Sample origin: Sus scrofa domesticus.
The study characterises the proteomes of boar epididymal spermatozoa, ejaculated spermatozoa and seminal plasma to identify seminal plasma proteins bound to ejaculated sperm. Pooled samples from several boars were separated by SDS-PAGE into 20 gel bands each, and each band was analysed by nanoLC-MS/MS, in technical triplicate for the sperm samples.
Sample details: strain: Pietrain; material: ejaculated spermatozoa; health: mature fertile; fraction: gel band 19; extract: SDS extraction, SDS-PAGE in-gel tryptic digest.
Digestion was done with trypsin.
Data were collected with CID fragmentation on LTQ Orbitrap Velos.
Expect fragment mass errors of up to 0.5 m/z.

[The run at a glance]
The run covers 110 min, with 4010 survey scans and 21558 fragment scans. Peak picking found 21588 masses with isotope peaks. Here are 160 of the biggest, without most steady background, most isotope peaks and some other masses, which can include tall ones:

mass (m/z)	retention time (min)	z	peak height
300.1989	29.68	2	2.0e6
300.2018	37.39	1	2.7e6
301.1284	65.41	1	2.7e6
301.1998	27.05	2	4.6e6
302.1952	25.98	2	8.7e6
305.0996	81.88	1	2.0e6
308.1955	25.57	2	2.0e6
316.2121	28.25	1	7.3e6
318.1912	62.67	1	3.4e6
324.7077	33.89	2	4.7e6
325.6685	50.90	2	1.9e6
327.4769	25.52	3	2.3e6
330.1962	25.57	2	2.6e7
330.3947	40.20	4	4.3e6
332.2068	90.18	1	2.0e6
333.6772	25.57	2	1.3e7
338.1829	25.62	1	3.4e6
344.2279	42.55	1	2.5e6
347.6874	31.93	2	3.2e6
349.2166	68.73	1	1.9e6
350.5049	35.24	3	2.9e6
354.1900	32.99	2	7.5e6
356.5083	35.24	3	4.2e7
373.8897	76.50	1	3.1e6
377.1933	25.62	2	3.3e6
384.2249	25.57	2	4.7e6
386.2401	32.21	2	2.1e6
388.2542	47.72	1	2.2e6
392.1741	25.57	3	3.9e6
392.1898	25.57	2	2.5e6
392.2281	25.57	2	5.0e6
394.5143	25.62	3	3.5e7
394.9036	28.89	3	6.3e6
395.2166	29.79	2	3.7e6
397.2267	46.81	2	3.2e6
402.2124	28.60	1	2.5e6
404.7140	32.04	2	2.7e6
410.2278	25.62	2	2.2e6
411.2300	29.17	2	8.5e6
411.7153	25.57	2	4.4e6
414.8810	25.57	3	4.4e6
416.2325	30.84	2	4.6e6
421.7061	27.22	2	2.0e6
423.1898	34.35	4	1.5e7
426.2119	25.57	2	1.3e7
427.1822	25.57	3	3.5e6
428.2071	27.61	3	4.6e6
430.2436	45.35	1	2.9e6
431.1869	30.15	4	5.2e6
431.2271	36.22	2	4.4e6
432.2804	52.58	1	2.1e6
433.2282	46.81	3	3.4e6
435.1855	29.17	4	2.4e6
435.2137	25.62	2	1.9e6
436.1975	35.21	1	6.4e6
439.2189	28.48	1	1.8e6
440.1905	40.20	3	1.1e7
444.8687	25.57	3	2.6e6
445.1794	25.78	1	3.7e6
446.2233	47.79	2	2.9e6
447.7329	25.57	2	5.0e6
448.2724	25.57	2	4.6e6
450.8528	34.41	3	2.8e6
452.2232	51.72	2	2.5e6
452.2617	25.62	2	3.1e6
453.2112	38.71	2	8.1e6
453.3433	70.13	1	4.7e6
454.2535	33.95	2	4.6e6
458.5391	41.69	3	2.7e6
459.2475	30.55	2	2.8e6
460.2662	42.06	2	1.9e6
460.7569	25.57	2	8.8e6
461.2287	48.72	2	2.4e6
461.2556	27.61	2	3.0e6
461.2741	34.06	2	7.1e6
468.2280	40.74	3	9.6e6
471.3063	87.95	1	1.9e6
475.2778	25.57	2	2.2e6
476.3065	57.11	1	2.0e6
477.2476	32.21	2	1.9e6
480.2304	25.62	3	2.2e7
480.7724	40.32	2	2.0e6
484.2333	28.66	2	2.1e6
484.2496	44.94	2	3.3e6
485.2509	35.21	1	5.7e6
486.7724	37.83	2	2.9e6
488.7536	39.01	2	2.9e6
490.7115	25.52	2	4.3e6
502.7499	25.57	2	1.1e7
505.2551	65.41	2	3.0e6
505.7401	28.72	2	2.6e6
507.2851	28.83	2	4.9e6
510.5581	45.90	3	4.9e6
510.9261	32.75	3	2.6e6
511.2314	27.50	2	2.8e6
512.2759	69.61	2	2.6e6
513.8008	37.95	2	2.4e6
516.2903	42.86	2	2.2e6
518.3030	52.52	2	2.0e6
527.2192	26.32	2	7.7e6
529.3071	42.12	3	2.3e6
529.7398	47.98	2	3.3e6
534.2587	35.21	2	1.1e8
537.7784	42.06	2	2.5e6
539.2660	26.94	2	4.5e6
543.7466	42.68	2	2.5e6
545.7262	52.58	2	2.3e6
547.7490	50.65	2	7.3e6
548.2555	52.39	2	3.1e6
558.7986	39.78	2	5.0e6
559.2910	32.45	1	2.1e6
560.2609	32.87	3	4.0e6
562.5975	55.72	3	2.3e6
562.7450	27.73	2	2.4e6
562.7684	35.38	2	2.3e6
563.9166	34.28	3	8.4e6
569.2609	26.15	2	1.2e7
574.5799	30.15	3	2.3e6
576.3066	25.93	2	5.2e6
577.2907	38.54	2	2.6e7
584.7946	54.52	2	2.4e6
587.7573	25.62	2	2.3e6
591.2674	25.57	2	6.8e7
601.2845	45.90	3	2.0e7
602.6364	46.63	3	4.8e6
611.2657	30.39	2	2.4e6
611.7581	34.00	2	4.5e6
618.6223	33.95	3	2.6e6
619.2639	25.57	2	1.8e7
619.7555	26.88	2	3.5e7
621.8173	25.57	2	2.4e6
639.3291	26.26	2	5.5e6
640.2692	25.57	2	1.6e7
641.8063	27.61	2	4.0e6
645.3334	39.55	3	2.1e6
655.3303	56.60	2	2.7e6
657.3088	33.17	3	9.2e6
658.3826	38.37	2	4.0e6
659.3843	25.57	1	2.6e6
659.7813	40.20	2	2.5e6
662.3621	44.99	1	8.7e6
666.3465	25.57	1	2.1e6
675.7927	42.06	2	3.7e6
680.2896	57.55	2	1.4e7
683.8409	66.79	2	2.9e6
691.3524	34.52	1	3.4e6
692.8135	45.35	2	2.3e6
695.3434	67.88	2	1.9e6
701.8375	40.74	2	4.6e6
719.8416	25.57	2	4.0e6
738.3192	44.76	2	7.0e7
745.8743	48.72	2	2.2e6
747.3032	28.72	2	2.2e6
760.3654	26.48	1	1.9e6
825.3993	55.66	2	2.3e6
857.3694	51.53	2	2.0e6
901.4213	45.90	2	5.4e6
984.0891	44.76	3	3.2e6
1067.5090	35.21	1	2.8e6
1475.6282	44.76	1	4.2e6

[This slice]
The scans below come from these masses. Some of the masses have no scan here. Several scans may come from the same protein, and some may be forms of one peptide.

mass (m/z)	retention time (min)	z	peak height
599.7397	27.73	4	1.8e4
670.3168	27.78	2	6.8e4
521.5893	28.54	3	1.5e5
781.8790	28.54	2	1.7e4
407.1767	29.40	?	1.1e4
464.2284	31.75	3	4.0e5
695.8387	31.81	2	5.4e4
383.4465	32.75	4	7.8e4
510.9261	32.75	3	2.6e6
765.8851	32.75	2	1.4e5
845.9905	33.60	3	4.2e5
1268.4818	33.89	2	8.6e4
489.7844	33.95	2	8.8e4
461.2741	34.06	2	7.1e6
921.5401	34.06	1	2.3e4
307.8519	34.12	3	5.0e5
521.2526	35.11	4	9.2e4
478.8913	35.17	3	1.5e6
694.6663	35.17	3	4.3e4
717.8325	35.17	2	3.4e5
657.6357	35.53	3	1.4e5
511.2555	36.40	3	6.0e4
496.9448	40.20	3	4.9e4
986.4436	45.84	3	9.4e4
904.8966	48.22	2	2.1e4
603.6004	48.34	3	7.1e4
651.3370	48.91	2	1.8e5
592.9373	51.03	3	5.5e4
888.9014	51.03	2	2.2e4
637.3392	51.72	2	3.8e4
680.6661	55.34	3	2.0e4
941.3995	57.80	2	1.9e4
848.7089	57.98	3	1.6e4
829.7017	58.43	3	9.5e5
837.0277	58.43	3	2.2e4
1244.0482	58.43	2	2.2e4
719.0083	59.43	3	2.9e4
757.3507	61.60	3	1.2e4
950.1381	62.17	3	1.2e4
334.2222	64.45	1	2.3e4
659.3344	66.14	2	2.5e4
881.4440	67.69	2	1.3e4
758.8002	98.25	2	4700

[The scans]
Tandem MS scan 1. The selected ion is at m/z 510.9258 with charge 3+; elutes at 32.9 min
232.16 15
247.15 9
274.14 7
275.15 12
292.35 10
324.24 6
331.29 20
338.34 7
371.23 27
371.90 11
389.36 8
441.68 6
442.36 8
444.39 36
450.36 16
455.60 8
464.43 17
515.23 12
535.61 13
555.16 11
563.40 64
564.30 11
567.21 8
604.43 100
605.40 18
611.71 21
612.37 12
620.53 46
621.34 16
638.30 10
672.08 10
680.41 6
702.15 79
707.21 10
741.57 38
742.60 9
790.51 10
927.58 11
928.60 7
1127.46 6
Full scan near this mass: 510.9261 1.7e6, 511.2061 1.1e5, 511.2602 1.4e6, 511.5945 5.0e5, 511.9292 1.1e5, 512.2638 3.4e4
Peptide candidates:
#1 KYNPTWHC[Carbamidomethyl]IVGR	0.99
Peaks accounted for: 232.16 [y2], 274.14 [b2-H2O], 275.15 [b2-NH3], 292.35 [b2], 331.29 [y3], 371.23 [y6(2+)], 389.36 [b3-NH3], 444.39 [y4], 464.43 [y7(2+) or b7(2+)], 515.23 [y8(2+)], 563.40 [y9(2+)], 604.43 [y5 or b5], 620.53 [y10(2+)], 702.15 [y11(2+)], 741.57 [y6], 742.60 [y6+i], 790.51 [b6], 927.58 [y7 or b7]

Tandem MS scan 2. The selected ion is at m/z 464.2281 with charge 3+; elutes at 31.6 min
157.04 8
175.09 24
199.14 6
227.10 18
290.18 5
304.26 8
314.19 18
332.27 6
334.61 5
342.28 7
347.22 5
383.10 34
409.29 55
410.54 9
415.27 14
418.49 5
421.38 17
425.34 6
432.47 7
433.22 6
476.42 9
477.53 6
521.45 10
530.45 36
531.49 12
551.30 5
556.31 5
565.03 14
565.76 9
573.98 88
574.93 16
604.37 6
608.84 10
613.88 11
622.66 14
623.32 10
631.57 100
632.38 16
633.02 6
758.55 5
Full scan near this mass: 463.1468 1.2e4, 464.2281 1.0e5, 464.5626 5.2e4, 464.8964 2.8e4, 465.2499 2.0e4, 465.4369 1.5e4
Peptide candidates:
#1 [Acetyl]-SDSELGRKWDR	0.99
Peaks accounted for: 175.09 [y1], 227.10 [b2-H2O], 290.18 [y2], 304.26 [a3], 314.19 [b3-H2O], 332.27 [b3], 383.10 [y9(3+)], 409.29 [y6(2+)], 421.38 [y10(3+)], 433.22 [a4], 476.42 [y3], 521.45 [y8-H2O(2+)], 530.45 [y8(2+)], 551.30 [b9(2+)], 556.31 [b5-H2O], 565.03 [y9-H2O(2+)], 573.98 [y9(2+)], 604.37 [y4], 608.84 [b10(2+)], 631.57 [y10(2+)]

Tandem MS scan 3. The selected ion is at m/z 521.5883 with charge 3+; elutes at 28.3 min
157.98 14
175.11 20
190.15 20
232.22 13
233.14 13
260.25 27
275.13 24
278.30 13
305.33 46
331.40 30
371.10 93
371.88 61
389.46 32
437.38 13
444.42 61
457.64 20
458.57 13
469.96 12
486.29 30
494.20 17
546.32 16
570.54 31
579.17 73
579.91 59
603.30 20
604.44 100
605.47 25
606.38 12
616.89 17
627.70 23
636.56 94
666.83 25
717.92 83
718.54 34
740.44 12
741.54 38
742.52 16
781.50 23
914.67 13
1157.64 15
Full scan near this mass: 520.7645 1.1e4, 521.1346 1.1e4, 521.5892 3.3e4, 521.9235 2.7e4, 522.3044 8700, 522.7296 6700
Compared with scan 1, the neutral mass is about 31.99 Da heavier. Shared peaks include scan 1's y2, y3, y4, y6 and y6(2+). Moved by the same mass, divided by the ion's charge: scan 1's y9(2+) to 579.17, y10(2+) to 636.56, y11(2+) to 717.92.
Peptide candidates:
#1 KYNPTW[Dioxidation]HC[Carbamidomethyl]IVGR	0.90
Peaks accounted for: 175.11 [y1], 232.22 [y2], 331.40 [y3], 371.10 [y6(2+)], 444.42 [y4], 486.29 [b4-NH3], 570.54 [y9-H2O(2+)], 579.17 [y9(2+)], 604.44 [y5 or b5], 616.89 [b9(2+)], 636.56 [y10(2+)], 717.92 [y11(2+)], 741.54 [y6], 742.52 [y6+i], 1157.64 [y9]

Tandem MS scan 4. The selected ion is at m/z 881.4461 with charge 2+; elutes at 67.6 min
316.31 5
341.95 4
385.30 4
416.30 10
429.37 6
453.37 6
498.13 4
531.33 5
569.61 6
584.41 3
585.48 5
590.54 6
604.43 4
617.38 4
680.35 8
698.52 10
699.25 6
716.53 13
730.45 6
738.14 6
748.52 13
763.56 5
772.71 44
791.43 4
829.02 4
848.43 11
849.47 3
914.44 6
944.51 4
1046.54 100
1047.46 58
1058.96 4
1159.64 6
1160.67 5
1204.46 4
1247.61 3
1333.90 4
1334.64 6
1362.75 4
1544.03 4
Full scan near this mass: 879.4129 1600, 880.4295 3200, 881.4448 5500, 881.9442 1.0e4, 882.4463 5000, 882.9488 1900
Peptide candidates:
#1 AFPLSSLPTGPYDSPGR	0.99
Peaks accounted for: 316.31 [b3], 416.30 [y4], 429.37 [b4], 531.33 [y5], 585.48 [b6-H2O], 698.52 [b7-H2O], 716.53 [b7], 763.56 [y15-H2O(2+)], 772.71 [y15(2+)], 791.43 [y7], 848.43 [y8], 849.47 [y8+i], 914.44 [b9], 1046.54 [y10], 1047.46 [y10+i], 1159.64 [y11], 1160.67 [y11+i]

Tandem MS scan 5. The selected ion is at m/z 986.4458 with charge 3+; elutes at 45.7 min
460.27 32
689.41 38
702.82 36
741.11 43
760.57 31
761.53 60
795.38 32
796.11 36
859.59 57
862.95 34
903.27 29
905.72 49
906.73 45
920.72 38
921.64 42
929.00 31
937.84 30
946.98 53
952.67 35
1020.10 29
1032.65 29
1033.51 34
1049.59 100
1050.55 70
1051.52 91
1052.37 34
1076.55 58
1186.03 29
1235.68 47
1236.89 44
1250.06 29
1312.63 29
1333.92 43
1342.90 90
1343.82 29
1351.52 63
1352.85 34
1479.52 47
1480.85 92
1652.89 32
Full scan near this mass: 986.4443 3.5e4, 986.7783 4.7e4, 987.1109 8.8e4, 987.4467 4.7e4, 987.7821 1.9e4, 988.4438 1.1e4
Peptide candidates:
#1 AVIKNADM[Dioxidation]SEEMQQDSVEC[Carbamidomethyl]ATQALEK	0.25
#2 AVIKNADMSEEM[Dioxidation]QQDSVEC[Carbamidomethyl]ATQALEK	0.10
Too few site-determining ions to place the modification firmly.
Fragments explained for the first candidate: 460.27 [y4], 689.41 [y6], 760.57 [y7], 905.72 [b16(2+)], 920.72 [y8], 1032.65 [y9-NH3], 1049.59 [y9], 1050.55 [y9+i], 1235.68 [y11], 1351.52 [b12], 1479.52 [b13]

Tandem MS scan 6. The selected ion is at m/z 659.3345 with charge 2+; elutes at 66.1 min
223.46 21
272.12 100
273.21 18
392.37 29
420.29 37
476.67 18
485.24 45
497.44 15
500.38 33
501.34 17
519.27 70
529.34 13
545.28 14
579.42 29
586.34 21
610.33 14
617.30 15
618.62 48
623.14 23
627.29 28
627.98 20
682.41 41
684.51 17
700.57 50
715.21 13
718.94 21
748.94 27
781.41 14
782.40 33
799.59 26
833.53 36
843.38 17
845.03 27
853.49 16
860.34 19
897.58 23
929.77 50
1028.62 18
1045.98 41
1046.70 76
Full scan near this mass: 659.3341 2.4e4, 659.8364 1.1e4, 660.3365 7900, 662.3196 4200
Peptide candidates:
#1 [Formyl]-PM[Oxidation]FVVNTNVPR	0.80
#2 [Formyl]-P[Oxidation]MFVVNTNVPR	0.05
Too few site-determining ions to place the modification firmly.
Fragments explained for the first candidate: 272.12 [y2], 392.37 [a3], 420.29 [b3], 485.24 [y4], 519.27 [b4], 586.34 [y5], 618.62 [b5], 700.57 [y6], 799.59 [y7], 833.53 [b7], 1028.62 [b9-H2O or y9-NH3], 1045.98 [y9], 1046.70 [b9]

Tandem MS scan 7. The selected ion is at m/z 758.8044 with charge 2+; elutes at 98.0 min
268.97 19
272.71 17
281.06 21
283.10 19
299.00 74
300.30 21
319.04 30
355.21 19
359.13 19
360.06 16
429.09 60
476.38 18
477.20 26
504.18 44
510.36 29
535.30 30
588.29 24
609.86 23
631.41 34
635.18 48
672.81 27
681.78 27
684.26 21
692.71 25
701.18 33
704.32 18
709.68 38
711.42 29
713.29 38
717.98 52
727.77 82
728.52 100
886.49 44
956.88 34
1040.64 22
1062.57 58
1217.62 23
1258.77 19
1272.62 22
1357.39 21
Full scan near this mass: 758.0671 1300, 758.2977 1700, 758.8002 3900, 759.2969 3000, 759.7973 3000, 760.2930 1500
Peptide candidates: none found

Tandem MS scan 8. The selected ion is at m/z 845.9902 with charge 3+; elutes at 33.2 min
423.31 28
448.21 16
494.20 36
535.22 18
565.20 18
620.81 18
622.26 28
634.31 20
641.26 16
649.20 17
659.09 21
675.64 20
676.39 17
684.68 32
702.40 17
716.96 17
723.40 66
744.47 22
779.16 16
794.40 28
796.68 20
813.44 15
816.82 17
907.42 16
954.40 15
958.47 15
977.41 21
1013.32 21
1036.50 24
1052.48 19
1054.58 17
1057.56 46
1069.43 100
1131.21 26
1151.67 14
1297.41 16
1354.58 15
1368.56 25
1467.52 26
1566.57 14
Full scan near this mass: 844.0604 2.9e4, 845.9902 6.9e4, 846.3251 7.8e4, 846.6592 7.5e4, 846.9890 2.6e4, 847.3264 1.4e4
Peptide candidates:
#1 NADM[Dioxidation]SEDMQQDAVDC[Carbamidomethyl]ATQAM[Oxidation]EK	0.65
#2 NADMSEDM[Dioxidation]QQDAVDC[Carbamidomethyl]ATQAM[Oxidation]EK	0.20
Too few site-determining ions to place the modification firmly.
Fragments explained for the first candidate: 423.31 [y3], 494.20 [y4], 535.22 [y9(2+)], 622.26 [y5], 649.20 [b11(2+)], 684.68 [b12(2+)], 723.40 [y6], 794.40 [y7], 907.42 [b16(2+)], 954.40 [y8], 1052.48 [y9-NH3], 1057.56 [b19(2+)], 1069.43 [y9], 1131.21 [b20(2+)], 1297.41 [b11], 1354.58 [y12], 1368.56 [b12], 1467.52 [b13]

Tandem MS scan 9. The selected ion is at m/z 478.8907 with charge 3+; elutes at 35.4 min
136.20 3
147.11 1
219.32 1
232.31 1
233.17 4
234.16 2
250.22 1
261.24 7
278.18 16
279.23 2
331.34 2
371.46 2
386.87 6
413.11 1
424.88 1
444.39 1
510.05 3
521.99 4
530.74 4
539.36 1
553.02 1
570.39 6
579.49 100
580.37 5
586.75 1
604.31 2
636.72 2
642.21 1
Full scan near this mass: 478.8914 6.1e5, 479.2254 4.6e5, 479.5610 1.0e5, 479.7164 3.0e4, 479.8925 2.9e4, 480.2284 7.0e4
Peptide candidates:
#1 YNPTW[Dioxidation]HC[Carbamidomethyl]IVGR	0.85
Peaks accounted for: 261.24 [b2-NH3], 278.18 [b2], 386.87 [y9(3+)], 521.99 [y8-H2O(2+)], 530.74 [y8(2+)], 570.39 [y9-H2O(2+)], 579.49 [y9(2+)]

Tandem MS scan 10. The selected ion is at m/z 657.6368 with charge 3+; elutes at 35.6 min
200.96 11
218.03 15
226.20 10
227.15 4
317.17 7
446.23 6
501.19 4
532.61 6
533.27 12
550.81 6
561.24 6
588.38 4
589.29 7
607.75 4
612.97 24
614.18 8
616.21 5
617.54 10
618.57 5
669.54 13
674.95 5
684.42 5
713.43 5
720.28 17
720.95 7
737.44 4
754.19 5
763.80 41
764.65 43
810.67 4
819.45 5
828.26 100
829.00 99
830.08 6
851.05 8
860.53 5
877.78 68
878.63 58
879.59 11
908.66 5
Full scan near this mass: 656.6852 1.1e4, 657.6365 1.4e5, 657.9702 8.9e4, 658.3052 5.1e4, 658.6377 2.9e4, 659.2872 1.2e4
Peptide candidates:
#1 GC[Carbamidomethyl]VQ[Deamidated]STLC[Carbamidomethyl]GREEPVSYK	0.80
Peaks accounted for: 218.03 [b2], 317.17 [b3], 446.23 [b4], 533.27 [b5], 612.97 [y10(2+)], 669.54 [y11(2+)], 720.28 [y12(2+)], 763.80 [y13(2+)], 828.26 [y14(2+)], 877.78 [y15(2+)]

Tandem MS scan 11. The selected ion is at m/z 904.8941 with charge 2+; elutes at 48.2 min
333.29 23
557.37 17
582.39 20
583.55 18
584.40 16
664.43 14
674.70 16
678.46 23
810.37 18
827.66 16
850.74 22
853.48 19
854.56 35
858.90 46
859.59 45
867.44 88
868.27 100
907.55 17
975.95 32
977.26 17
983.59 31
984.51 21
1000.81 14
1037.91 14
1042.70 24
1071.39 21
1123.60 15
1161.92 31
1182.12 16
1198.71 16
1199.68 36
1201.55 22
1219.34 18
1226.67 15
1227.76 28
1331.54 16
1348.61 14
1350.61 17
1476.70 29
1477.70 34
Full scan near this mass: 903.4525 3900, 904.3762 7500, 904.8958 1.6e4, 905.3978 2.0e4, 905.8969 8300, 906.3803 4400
Peptide candidates:
#1 NYEGAYREW[Dioxidation]FQKEG	0.40
Peaks accounted for: 333.29 [y3], 664.43 [y10-H2O(2+)], 854.56 [b7], 867.44 [b13(2+)], 983.59 [b8], 984.51 [b8+i], 1201.55 [b9], 1331.54 [b10-NH3], 1348.61 [b10], 1476.70 [b11]

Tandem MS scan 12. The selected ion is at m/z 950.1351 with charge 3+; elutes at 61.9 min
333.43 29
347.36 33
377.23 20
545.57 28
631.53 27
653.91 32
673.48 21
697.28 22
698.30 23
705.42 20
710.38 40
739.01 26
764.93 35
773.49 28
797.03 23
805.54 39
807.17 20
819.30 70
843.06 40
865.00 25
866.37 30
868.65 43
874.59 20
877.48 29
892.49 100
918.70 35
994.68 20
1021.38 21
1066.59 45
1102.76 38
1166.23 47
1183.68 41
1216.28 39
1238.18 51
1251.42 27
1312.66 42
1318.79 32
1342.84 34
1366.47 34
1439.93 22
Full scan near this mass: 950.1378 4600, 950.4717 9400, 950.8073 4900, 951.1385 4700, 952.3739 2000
Peptide candidates:
#1 AGPDN[Deamidated]FLKVC[Carbamidomethyl]GGTTFVYQSSSNVATVK	0.60
#2 AGPDNFLKVC[Carbamidomethyl]GGTTFVYQSSSNVATVK with an M+1 precursor	0.30
The extra dalton could be deamidation or an isotope peak.
Fragments explained for the first candidate: 347.36 [y3], 631.53 [y6], 710.38 [b14(2+)], 805.54 [y8], 874.59 [y9-H2O], 892.49 [y9], 1183.68 [y11], 1216.28 [b23(2+)], 1251.42 [b24(2+)], 1318.79 [b13], 1342.84 [b26-H2O(2+)]

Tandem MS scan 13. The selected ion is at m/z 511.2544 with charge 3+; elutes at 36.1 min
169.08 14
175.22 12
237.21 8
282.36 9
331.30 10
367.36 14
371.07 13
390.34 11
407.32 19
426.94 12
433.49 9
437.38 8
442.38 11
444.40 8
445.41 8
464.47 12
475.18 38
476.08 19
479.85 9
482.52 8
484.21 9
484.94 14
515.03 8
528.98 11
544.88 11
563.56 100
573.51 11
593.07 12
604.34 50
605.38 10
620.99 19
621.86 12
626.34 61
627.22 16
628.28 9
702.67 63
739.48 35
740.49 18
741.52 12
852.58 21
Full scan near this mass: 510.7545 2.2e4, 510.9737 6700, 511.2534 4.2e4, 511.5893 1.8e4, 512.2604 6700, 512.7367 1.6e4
Relative to scan 1, the neutral mass is about 0.99 Da heavier. The peaks in common include that scan's y3, y4, y8(2+), y9(2+) and y10(2+).
Peptide candidates:
#1 KYN[Deamidated]PTWHC[Carbamidomethyl]IVGR	0.98
Peaks accounted for: 175.22 [y1], 331.30 [y3], 390.34 [b3-NH3], 407.32 [b3], 444.40 [y4], 464.47 [y7(2+)], 515.03 [y8(2+)], 544.88 [b8(2+)], 563.56 [y9(2+)], 604.34 [y5], 620.99 [y10(2+)], 702.67 [y11(2+)]

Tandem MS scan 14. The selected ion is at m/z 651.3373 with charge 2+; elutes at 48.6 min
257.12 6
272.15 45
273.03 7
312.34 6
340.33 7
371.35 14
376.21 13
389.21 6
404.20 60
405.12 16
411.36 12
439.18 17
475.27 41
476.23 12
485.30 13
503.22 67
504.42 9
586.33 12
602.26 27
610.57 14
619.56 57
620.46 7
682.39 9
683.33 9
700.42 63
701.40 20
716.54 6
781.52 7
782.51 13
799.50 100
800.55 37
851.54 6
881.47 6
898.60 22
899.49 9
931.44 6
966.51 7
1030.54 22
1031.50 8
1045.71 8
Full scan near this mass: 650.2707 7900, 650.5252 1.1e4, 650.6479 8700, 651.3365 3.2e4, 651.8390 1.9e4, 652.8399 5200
Peptide candidates:
#1 [Formyl]-PMFVVNTNVPR	0.90
Peaks accounted for: 257.12 [b2], 272.15 [y2], 371.35 [y3], 376.21 [a3], 404.20 [b3], 405.12 [b3+i], 475.27 [a4], 485.30 [y4 or b4-H2O], 503.22 [b4], 586.33 [y5], 602.26 [b5], 682.39 [y6-H2O], 700.42 [y6], 701.40 [y6+i], 716.54 [b6], 781.52 [y7-H2O], 782.51 [y7-NH3], 799.50 [y7], 800.55 [y7+i], 881.47 [y8-NH3], 898.60 [y8], 899.49 [y8+i], 931.44 [b8], 1030.54 [b9], 1031.50 [b9+i], 1045.71 [y9]

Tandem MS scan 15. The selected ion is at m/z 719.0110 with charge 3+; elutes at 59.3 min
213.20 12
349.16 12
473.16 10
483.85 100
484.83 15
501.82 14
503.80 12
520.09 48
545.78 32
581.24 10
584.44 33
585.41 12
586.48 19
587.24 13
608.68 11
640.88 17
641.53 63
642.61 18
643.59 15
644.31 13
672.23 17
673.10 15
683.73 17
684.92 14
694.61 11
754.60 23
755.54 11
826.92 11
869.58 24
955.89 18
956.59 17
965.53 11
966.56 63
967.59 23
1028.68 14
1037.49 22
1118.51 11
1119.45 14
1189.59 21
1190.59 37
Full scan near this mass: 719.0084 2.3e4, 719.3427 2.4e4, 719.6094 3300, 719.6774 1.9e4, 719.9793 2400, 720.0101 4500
Peptide candidates:
#1 DEDC[Carbamidomethyl]FTGHGVAPDIGPIINK	0.90
Peaks accounted for: 483.85 [y9(2+)], 584.44 [y5], 585.41 [y5+i], 586.48 [b11-H2O(2+)], 641.53 [y6], 642.61 [y6+i], 694.61 [y14(2+)], 754.60 [y7], 755.54 [y7+i], 869.58 [y8], 955.89 [y18(2+)], 966.56 [y9], 967.59 [y9+i], 1037.49 [y10], 1118.51 [b10], 1189.59 [b11]

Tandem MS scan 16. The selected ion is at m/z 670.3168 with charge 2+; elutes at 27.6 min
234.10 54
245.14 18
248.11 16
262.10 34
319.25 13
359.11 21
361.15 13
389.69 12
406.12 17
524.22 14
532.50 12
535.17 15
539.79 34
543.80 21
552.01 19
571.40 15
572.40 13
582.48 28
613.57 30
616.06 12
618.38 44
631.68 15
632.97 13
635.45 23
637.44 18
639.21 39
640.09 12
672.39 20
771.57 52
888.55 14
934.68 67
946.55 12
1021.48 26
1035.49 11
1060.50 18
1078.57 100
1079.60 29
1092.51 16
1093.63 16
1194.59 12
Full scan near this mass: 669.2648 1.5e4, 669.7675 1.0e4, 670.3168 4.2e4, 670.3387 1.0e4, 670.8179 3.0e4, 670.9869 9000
Peptide candidates:
#1 NFGSYVTH[Carbamidomethyl]ETK	0.65
#2 NFGSYVTHE[Carbamidomethyl]TK	0.05
Too few site-determining ions to place the modification firmly.
Fragments explained for the first candidate: 234.10 [a2], 245.14 [b2-NH3], 248.11 [y2], 262.10 [b2], 319.25 [b3], 406.12 [b4], 539.79 [y9(2+)], 571.40 [y4], 613.57 [y10(2+)], 672.39 [y5], 771.57 [y6], 934.68 [y7], 1021.48 [y8], 1060.50 [y9-H2O], 1078.57 [y9], 1079.60 [y9+i], 1092.51 [b9]

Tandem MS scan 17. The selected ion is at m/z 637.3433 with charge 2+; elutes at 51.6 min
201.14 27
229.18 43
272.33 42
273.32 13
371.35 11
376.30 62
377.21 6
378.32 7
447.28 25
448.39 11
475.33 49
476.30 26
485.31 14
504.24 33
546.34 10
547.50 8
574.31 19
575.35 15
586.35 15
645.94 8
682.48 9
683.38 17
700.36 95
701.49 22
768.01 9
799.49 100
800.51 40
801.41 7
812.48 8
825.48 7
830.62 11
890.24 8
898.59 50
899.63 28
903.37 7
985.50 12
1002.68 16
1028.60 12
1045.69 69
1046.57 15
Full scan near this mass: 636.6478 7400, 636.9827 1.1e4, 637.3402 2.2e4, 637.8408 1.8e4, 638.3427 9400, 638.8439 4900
Relative to scan 14, the neutral mass is about 27.99 Da lighter. Shared peaks include that scan's y2, y3, y5, y6, y7, y8 and y9. Shifted by that mass: scan 14's b2 to 229.18, b3 to 376.30, b4 to 475.33, b5 to 574.31, b8 to 903.37.
Peptide candidates:
#1 PMFVVNTNVPR	0.90
Peaks accounted for: 201.14 [a2], 229.18 [b2], 272.33 [y2], 371.35 [y3], 376.30 [b3], 377.21 [b3+i], 447.28 [a4], 475.33 [b4], 485.31 [y4], 546.34 [a5], 574.31 [b5], 586.35 [y5], 682.48 [y6-H2O], 683.38 [y6-NH3], 700.36 [y6], 701.49 [y6+i], 799.49 [y7], 800.51 [y7+i], 898.59 [y8], 899.63 [y8+i], 903.37 [b8], 985.50 [b9-NH3], 1002.68 [b9], 1028.60 [y9-NH3], 1045.69 [y9], 1046.57 [y9+i]

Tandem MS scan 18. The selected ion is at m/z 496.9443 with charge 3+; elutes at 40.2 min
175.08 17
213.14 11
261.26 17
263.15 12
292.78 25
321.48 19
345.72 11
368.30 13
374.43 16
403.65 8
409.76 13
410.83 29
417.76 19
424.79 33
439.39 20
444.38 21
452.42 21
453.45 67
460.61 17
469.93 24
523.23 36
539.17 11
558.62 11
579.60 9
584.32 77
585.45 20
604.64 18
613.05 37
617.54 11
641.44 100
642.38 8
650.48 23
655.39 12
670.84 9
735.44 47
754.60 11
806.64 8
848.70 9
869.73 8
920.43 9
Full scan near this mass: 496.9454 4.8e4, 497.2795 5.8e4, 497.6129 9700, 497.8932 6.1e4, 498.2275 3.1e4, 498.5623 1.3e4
Relative to scan 15, the neutral mass is about 666.20 Da lighter. Recurring here: scan 15's y5, y6, y7 and y8. Moved by the same mass: scan 15's b10 to 452.42 (b5 here), b11 to 523.23 (b6 here).
Peptide candidates:
#1 TGHGVAPDIGPIINK	0.99
Peaks accounted for: 261.26 [y2], 292.78 [y5(2+)], 321.48 [y6(2+)], 368.30 [b8(2+)], 374.43 [y3], 424.79 [b9(2+)], 444.38 [b10-H2O(2+) or y13(3+)], 452.42 [b5], 453.45 [b10(2+)], 523.23 [b6], 558.62 [b12(2+)], 584.32 [y5], 585.45 [y5+i], 641.44 [y6], 642.38 [y6+i], 735.44 [b8], 754.60 [y7], 848.70 [b9], 869.73 [y8]

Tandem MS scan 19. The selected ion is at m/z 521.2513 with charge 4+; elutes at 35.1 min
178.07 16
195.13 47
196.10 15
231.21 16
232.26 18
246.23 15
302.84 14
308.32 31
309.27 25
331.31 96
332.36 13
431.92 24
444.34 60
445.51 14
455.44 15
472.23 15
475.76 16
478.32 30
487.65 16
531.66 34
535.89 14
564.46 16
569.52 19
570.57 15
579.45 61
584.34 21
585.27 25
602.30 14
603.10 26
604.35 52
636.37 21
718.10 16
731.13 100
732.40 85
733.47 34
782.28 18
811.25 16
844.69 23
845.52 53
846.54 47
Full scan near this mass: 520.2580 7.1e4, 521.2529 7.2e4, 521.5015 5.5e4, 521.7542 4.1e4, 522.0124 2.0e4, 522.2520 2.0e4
Compared with scan 3, this peptide measures about 519.23 Da heavier. Shared peaks include that scan's y2, y3, y4, y9(2+), y10(2+) and y11(2+).
Peptide candidates:
#1 EFDKKYNPTW[Dioxidation]HC[Carbamidomethyl]IVGR	0.85
Peaks accounted for: 232.26 [y2], 302.84 [y5(2+)], 331.31 [y3], 444.34 [y4], 445.51 [y4+i], 564.46 [y13(3+)], 579.45 [y9(2+)], 604.35 [y5], 636.37 [y10(2+)], 718.10 [y11(2+)], 731.13 [b11-H2O(2+)], 782.28 [y12(2+)]

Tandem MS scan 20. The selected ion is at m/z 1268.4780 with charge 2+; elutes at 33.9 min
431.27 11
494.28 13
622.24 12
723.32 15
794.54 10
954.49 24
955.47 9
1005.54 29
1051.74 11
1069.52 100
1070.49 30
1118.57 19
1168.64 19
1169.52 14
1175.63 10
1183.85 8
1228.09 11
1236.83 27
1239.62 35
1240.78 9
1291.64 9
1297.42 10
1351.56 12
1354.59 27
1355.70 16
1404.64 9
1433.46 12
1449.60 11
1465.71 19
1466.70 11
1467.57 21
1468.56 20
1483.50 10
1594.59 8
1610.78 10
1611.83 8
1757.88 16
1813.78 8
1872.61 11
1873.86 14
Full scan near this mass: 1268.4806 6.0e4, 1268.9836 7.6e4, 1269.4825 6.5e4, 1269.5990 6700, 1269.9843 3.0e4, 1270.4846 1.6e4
Peptide candidates:
#1 NADM[Dioxidation]SEDMQQDAVDC[Carbamidomethyl]ATQAM[Oxidation]EK	0.55
#2 NADMSEDM[Dioxidation]QQDAVDC[Carbamidomethyl]ATQAM[Oxidation]EK	0.30
Too few site-determining ions to place the modification firmly.
Fragments explained for the first candidate: 494.28 [y4], 622.24 [y5], 723.32 [y6], 794.54 [y7], 954.49 [y8], 955.47 [y8+i], 1069.52 [y9], 1070.49 [y9+i], 1118.57 [y19(2+)], 1168.64 [y10], 1169.52 [y10+i], 1239.62 [y11], 1240.78 [y11+i], 1297.42 [b11], 1351.56 [b12-NH3], 1354.59 [y12], 1355.70 [y12+i], 1449.60 [b13-H2O], 1465.71 [y13-NH3], 1466.70 [y13-NH3+i], 1467.57 [b13], 1468.56 [b13+i], 1610.78 [y14], 1611.83 [y14+i], 1813.78 [b16]

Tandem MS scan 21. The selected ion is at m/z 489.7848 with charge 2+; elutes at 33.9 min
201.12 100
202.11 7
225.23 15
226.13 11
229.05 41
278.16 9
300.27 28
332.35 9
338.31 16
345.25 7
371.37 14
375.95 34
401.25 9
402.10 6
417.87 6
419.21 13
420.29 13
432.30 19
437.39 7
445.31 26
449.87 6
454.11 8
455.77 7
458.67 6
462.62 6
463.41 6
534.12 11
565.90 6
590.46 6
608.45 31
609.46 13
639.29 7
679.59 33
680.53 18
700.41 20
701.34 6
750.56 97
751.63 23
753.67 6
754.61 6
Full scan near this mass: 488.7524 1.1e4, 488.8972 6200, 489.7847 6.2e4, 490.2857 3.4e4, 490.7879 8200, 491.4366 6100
Peptide candidates:
#1 DIAAYIK[Carbamidomethyl]K	0.70
Peaks accounted for: 201.12 [a2], 229.05 [b2], 300.27 [b3], 332.35 [y2], 371.37 [b4], 375.95 [y6(2+)], 432.30 [y7(2+)], 445.31 [y3], 534.12 [b5], 590.46 [y4-H2O], 608.45 [y4], 609.46 [y4+i], 679.59 [y5], 680.53 [y5+i], 750.56 [y6], 751.63 [y6+i]

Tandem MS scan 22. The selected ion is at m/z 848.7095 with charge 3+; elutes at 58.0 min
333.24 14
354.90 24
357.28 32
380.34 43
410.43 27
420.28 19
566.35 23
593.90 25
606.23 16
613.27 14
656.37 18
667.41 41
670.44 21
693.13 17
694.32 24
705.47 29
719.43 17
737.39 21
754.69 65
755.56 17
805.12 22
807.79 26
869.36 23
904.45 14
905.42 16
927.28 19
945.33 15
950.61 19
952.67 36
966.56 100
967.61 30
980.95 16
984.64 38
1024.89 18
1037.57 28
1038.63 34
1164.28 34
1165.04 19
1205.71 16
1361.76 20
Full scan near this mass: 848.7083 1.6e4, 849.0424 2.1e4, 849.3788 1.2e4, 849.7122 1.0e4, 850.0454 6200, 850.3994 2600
Compared with scan 15, the neutral mass is about 389.10 Da heavier. Recurring here: that scan's y8, y9 and y10.
Peptide candidates:
#1 C[Carbamidomethyl]GDDEDC[Carbamidomethyl]FTGH[Carbamidomethyl]GVAPDIGPIINK	0.60
#2 C[Carbamidomethyl]GDDED[Carbamidomethyl]C[Carbamidomethyl]FTGHGVAPDIGPIINK	0.05
Too few site-determining ions to place the modification firmly.
Fragments explained for the first candidate: 333.24 [b3], 357.28 [y3-NH3], 566.35 [y5-H2O], 667.41 [b11-H2O(2+)], 694.32 [y13(2+)], 737.39 [y7-NH3], 754.69 [y7 or b13(2+)], 869.36 [y8], 927.28 [y17(2+)], 952.67 [b17(2+)], 966.56 [y9], 967.61 [y9+i], 980.95 [b18(2+)], 984.64 [y18(2+)], 1037.57 [y10], 1164.28 [y21(2+)]

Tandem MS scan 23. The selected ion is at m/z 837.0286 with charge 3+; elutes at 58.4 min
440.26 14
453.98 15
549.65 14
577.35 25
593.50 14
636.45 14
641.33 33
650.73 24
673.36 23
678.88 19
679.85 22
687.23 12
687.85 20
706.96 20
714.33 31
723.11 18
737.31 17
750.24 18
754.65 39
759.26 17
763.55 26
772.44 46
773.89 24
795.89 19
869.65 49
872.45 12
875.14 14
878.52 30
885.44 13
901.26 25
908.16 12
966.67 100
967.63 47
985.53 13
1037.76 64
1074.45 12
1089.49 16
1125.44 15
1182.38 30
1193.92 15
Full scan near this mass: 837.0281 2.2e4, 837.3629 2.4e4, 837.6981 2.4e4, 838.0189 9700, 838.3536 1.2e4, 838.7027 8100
Compared with scan 15, the neutral mass is about 354.05 Da heavier. Shared peaks include scan 15's y7, y8, y9 and y10.
Peptide candidates:
#1 C[Carbamidomethyl]GDDEDC[Carbamidomethyl]FTGHGVAPDIGPIINK with a sodium ion in place of a proton (+21.982 Da) (unlocalised)	0.90
Peaks accounted for: 577.35 [b5], 687.23 [b12(2+)], 714.33 [b6], 754.65 [y7], 763.55 [b14-H2O(2+)], 772.44 [b14(2+)], 869.65 [y8], 878.52 [b16(2+)], 966.67 [y9], 967.63 [y9+i], 1037.76 [y10], 1089.49 [y20(2+)], 1125.44 [b21(2+)], 1182.38 [b22(2+)], 1193.92 [y12]

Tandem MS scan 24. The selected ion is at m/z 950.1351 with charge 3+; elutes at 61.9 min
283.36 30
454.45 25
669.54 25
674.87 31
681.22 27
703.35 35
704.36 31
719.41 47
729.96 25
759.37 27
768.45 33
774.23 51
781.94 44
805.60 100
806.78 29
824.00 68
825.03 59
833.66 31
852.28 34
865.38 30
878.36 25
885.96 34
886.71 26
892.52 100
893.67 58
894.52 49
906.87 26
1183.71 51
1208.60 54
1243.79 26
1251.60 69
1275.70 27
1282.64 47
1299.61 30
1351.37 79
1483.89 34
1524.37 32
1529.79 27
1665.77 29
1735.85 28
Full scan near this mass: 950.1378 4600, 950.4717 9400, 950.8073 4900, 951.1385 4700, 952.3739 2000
Peptide candidates:
#1 AGPDN[Deamidated]FLKVC[Carbamidomethyl]GGTTFVYQSSSNVATVK	0.45
Peaks accounted for: 805.60 [y8], 806.78 [y8+i], 833.66 [b16(2+)], 892.52 [y9], 893.67 [y9+i], 1183.71 [y11], 1251.60 [b24(2+)], 1282.64 [y12], 1665.77 [b16]

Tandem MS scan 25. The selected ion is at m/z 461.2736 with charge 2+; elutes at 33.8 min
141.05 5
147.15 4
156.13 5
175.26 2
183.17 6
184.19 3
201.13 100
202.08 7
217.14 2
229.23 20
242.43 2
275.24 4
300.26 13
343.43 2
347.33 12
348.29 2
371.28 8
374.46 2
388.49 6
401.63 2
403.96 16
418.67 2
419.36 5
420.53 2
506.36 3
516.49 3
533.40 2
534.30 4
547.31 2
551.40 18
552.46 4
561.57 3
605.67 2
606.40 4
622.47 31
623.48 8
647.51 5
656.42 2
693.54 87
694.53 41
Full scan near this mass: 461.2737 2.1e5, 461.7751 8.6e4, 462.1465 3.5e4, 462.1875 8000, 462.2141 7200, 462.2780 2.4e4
Peptide candidates:
#1 DIAAYIKK	0.99
Peaks accounted for: 147.15 [y1], 201.13 [a2], 229.23 [b2], 275.24 [y2], 300.26 [b3], 347.33 [y6(2+)], 371.28 [b4], 403.96 [y7(2+)], 506.36 [a5], 533.40 [y4-H2O], 534.30 [b5], 551.40 [y4], 552.46 [y4+i], 622.47 [y5], 623.48 [y5+i], 647.51 [b6], 693.54 [y6], 694.53 [y6+i]

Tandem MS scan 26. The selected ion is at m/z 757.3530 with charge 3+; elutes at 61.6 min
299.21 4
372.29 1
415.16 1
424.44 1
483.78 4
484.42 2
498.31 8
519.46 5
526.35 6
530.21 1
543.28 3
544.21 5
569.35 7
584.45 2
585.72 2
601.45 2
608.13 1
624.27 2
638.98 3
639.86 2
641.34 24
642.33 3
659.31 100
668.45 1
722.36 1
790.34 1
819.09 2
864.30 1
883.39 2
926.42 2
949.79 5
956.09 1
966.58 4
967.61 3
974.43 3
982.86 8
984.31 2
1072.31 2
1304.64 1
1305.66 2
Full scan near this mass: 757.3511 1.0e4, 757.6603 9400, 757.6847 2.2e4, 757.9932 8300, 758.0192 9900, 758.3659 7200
Relative to scan 15, the neutral mass is about 115.03 Da heavier. The peaks in common include scan 15's y6, y9 and y9(2+).
Peptide candidates:
#1 DDEDC[Carbamidomethyl]FTGHGVAPDIGPIINK	0.90
Peaks accounted for: 483.78 [y9(2+)], 519.46 [y10(2+)], 624.27 [y6-NH3], 641.34 [y6], 642.33 [y6+i], 966.58 [y9]

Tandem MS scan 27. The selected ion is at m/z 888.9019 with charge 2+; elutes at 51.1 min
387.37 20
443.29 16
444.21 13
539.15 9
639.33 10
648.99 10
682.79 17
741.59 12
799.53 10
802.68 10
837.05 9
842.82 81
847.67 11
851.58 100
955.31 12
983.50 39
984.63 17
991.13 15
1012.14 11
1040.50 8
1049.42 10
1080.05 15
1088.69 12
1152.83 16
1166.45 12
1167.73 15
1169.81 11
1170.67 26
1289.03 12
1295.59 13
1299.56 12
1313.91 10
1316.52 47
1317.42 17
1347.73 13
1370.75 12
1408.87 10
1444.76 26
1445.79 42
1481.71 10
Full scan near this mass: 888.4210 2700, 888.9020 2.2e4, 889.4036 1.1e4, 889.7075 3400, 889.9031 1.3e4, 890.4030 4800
Peptide candidates:
#1 NYEGAYREWFQKEG	0.99
Peaks accounted for: 443.29 [y4-H2O], 741.59 [y12-H2O(2+)], 851.58 [b13(2+)], 983.50 [b8], 984.63 [b8+i], 1169.81 [b9], 1295.59 [y10-H2O], 1299.56 [b10-NH3], 1313.91 [y10], 1316.52 [b10], 1317.42 [b10+i], 1370.75 [y11], 1444.76 [b11], 1481.71 [y12-H2O]

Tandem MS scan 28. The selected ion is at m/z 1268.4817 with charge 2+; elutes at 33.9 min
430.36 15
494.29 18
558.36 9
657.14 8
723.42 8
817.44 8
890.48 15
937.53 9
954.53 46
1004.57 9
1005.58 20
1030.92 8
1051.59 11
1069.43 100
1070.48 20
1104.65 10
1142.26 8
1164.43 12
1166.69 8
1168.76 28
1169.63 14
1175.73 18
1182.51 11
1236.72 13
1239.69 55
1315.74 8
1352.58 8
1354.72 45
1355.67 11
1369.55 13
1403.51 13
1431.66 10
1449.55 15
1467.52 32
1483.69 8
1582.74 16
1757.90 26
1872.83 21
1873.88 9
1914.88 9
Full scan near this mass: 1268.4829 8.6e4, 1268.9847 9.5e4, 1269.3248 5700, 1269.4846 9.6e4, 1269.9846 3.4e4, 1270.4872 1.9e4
Peptide candidates:
#1 NADMSEDM[Dioxidation]QQDAVDC[Carbamidomethyl]ATQAM[Oxidation]EK	0.20
#2 NADM[Dioxidation]SEDMQQDAVDC[Carbamidomethyl]ATQAM[Oxidation]EK	0.15
Too few site-determining ions to place the modification firmly.
Fragments explained for the first candidate: 494.29 [y4], 723.42 [y6], 937.53 [y8-NH3], 954.53 [y8], 1051.59 [y9-H2O], 1069.43 [y9], 1070.48 [y9+i], 1164.43 [b10-H2O], 1168.76 [y10], 1169.63 [y10+i], 1182.51 [b10], 1239.69 [y11], 1354.72 [y12], 1355.67 [y12+i], 1449.55 [b13-H2O], 1467.52 [b13], 1582.74 [b14], 1914.88 [b17]

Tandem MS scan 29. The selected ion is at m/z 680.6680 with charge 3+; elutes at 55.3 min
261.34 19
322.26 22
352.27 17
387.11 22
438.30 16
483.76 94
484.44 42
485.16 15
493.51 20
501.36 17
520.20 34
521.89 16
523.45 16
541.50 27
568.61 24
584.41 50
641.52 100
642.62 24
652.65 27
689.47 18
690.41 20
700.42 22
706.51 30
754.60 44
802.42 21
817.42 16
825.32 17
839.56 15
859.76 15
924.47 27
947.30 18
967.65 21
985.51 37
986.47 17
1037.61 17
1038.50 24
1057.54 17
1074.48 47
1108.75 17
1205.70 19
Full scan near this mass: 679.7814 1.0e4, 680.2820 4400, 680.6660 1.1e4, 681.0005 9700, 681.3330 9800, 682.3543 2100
Relative to scan 15, this peptide measures about 115.03 Da lighter. Recurring here: scan 15's y5, y6, y7, y9(2+) and y10. Moved by the same mass: that scan's b11 to 1074.48 (b10 here).
Peptide candidates:
#1 EDC[Carbamidomethyl]FTGHGVAPDIGPIINK	0.90
Peaks accounted for: 261.34 [y2], 387.11 [b3-H2O], 483.76 [y9(2+)], 493.51 [b9-H2O(2+)], 584.41 [y5], 641.52 [y6], 642.62 [y6+i], 700.42 [b13(2+)], 754.60 [y7], 947.30 [y18-H2O(2+) or b18(2+)], 985.51 [b9-H2O], 986.47 [b9-H2O+i], 1037.61 [y10], 1074.48 [b10]

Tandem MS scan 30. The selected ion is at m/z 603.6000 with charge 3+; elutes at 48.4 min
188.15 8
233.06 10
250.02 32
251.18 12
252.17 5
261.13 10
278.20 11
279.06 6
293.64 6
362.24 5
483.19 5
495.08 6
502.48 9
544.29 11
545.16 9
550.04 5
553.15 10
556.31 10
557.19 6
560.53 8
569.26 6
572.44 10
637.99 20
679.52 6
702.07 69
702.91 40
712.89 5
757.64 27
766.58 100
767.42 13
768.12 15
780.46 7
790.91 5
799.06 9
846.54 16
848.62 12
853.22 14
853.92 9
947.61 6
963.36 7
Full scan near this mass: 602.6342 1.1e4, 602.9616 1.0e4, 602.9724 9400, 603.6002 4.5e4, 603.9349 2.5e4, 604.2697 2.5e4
Peptide candidates:
#1 NYEGAYREW[Dioxidation]FQKEG	0.35
Peaks accounted for: 250.02 [a2], 261.13 [b2-NH3], 278.20 [b2], 483.19 [b8-H2O(2+)], 556.31 [y8(2+)], 637.99 [y9(2+)], 702.07 [y11(2+)], 766.58 [y12(2+)]

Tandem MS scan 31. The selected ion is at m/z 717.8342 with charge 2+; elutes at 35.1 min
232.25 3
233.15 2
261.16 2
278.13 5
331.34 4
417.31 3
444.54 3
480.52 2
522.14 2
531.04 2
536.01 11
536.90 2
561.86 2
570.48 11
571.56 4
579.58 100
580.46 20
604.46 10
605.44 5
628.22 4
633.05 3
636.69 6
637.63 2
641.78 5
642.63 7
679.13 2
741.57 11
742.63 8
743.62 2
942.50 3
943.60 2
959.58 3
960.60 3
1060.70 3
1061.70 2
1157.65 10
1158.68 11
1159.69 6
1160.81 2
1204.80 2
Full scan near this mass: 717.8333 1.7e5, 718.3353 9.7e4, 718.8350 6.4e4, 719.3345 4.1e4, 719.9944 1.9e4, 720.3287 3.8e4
Same neutral mass as scan 9, at another charge and at about the same time. Recurring here: that scan's b2, y8(2+) and y9(2+).
Peptide candidates:
#1 YNPTW[Dioxidation]HC[Carbamidomethyl]IVGR	0.90
Peaks accounted for: 232.25 [y2], 261.16 [b2-NH3], 278.13 [b2], 331.34 [y3], 444.54 [y4], 531.04 [y8(2+)], 570.48 [y9-H2O(2+)], 579.58 [y9(2+)], 604.46 [y5], 605.44 [y5+i], 741.57 [y6], 942.50 [y7-NH3], 943.60 [y7-NH3+i], 959.58 [y7], 1060.70 [y8], 1061.70 [y8+i], 1157.65 [y9]

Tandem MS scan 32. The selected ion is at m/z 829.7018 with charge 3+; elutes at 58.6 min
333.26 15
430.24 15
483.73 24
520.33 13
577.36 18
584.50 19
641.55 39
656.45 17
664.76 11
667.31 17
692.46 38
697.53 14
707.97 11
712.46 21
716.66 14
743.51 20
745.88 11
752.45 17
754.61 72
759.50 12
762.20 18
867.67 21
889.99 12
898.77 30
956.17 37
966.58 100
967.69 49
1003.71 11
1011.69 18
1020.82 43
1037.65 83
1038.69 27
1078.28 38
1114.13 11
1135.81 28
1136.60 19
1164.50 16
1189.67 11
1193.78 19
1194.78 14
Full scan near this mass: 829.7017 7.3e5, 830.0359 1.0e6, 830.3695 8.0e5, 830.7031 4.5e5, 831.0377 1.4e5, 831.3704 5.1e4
Against scan 23, the neutral mass is about 21.98 Da lighter. The peaks in common include scan 23's b5, y7, y9, y10 and y12. Shifted by that mass, divided by the ion's charge: that scan's b6 to 692.46, b16(2+) to 867.67, b21(2+) to 1114.13, y20(2+) to 1078.28.
Peptide candidates:
#1 C[Carbamidomethyl]GDDEDC[Carbamidomethyl]FTGHGVAPDIGPIINK	0.99
Peaks accounted for: 333.26 [b3], 430.24 [b4-H2O], 577.36 [b5], 584.50 [y5], 641.55 [y6], 667.31 [b12-H2O(2+)], 692.46 [b6], 752.45 [b14-H2O(2+)], 754.61 [y7], 867.67 [b16(2+)], 898.77 [y17(2+)], 956.17 [y18(2+)], 966.58 [y9], 967.69 [y9+i], 1011.69 [y19-H2O(2+)], 1020.82 [y19(2+)], 1037.65 [y10], 1038.69 [y10+i], 1078.28 [y20(2+)], 1114.13 [b21(2+)], 1135.81 [y21(2+)], 1164.50 [y22(2+)], 1193.78 [y12], 1194.78 [y12+i]

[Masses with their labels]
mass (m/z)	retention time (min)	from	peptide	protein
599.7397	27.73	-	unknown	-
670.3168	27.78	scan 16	NFGSYVTH[Carbamidomethyl]ETK (uncertain)	DYNLL1, if the peptide is right
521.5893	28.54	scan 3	KYNPTW[Dioxidation]HC[Carbamidomethyl]IVGR	DYNLL1
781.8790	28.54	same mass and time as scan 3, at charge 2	KYNPTW[Dioxidation]HC[Carbamidomethyl]IVGR	DYNLL1
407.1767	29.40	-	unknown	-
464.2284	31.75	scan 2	[Acetyl]-SDSELGRKWDR	MICOS complex subunit MIC10 (A0A8D0SUY2)
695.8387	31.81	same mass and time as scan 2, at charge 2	[Acetyl]-SDSELGRKWDR	MICOS complex subunit MIC10 (A0A8D0SUY2)
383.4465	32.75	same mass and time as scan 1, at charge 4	KYNPTWHC[Carbamidomethyl]IVGR	DYNLL1
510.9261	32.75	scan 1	KYNPTWHC[Carbamidomethyl]IVGR	DYNLL1
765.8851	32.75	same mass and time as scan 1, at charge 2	KYNPTWHC[Carbamidomethyl]IVGR	DYNLL1
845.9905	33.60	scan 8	NADM[Dioxidation]SEDMQQDAVDC[Carbamidomethyl]ATQAM[Oxidation]EK (site uncertain)	a variant or close relative of DYNLL1
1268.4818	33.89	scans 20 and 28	NADM[Dioxidation]SEDMQQDAVDC[Carbamidomethyl]ATQAM[Oxidation]EK (site uncertain)	a variant or close relative of DYNLL1
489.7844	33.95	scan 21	DIAAYIK[Carbamidomethyl]K (uncertain)	a variant or close relative of DYNLL1, if the peptide is right
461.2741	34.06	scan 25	DIAAYIKK	a variant or close relative of DYNLL1
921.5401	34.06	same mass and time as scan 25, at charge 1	DIAAYIKK	a variant or close relative of DYNLL1
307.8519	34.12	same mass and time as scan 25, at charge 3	DIAAYIKK	a variant or close relative of DYNLL1
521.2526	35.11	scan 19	EFDKKYNPTW[Dioxidation]HC[Carbamidomethyl]IVGR	DYNLL1
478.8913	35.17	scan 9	YNPTW[Dioxidation]HC[Carbamidomethyl]IVGR	DYNLL1
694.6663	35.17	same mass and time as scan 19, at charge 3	EFDKKYNPTW[Dioxidation]HC[Carbamidomethyl]IVGR	DYNLL1
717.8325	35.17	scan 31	YNPTW[Dioxidation]HC[Carbamidomethyl]IVGR	DYNLL1
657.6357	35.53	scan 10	GC[Carbamidomethyl]VQ[Deamidated]STLC[Carbamidomethyl]GREEPVSYK (uncertain)	SPACA4, if the peptide is right
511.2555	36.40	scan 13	KYN[Deamidated]PTWHC[Carbamidomethyl]IVGR	DYNLL1
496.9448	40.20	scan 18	TGHGVAPDIGPIINK	SPACA4
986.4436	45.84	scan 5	AVIKNADM[Dioxidation]SEEMQQDSVEC[Carbamidomethyl]ATQALEK (only a guess)	DYNLL1, if the peptide is right
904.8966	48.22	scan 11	NYEGAYREW[Dioxidation]FQKEG (only a guess)	Thiosulfate:glutathione sulfurtransferase isoform 1 (A0A480LCU5), if the peptide is right
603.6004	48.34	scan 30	NYEGAYREW[Dioxidation]FQKEG (only a guess)	Thiosulfate:glutathione sulfurtransferase isoform 1 (A0A480LCU5), if the peptide is right
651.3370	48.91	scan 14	[Formyl]-PMFVVNTNVPR	MIF
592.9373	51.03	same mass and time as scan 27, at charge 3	NYEGAYREWFQKEG	Thiosulfate:glutathione sulfurtransferase isoform 1 (A0A480LCU5)
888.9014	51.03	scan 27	NYEGAYREWFQKEG	Thiosulfate:glutathione sulfurtransferase isoform 1 (A0A480LCU5)
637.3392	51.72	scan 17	PMFVVNTNVPR	MIF
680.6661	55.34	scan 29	EDC[Carbamidomethyl]FTGHGVAPDIGPIINK	SPACA4
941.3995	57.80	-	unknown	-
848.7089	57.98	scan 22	C[Carbamidomethyl]GDDEDC[Carbamidomethyl]FTGH[Carbamidomethyl]GVAPDIGPIINK (uncertain)	SPACA4, if the peptide is right
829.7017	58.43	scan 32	C[Carbamidomethyl]GDDEDC[Carbamidomethyl]FTGHGVAPDIGPIINK	SPACA4
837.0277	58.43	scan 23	C[Carbamidomethyl]GDDEDC[Carbamidomethyl]FTGHGVAPDIGPIINK plus a sodium ion in place of a proton (+21.982 Da), site not determined	SPACA4
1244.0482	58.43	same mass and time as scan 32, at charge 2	C[Carbamidomethyl]GDDEDC[Carbamidomethyl]FTGHGVAPDIGPIINK	SPACA4
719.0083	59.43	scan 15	DEDC[Carbamidomethyl]FTGHGVAPDIGPIINK	SPACA4
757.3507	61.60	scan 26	DDEDC[Carbamidomethyl]FTGHGVAPDIGPIINK	SPACA4
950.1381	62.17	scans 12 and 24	AGPDN[Deamidated]FLKVC[Carbamidomethyl]GGTTFVYQSSSNVATVK (uncertain)	a variant or close relative of Carbohydrate-binding protein AQN-3 (P24020)
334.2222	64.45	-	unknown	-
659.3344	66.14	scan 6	[Formyl]-PM[Oxidation]FVVNTNVPR (site uncertain)	MIF
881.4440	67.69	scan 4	AFPLSSLPTGPYDSPGR	Uncharacterized protein (A0A8D1L8S2)
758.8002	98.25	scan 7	unknown	-

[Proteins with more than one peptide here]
- Scans 1, 3, 8, 9, 13, 19, 20, 25 and 31: 5 peptides of Dynein light chain (DYNLL1, A0A8D0VWG4) or of its close relatives. Scans 5, 16, 21 and 28 may belong here too.
- Scans 15, 18, 23, 26, 29 and 32: 5 peptides of Sperm acrosome associated 4 (SPACA4, D5K890). These scans cover residues 41-63 of its 126 residues. Scans 10 and 22 may belong here too.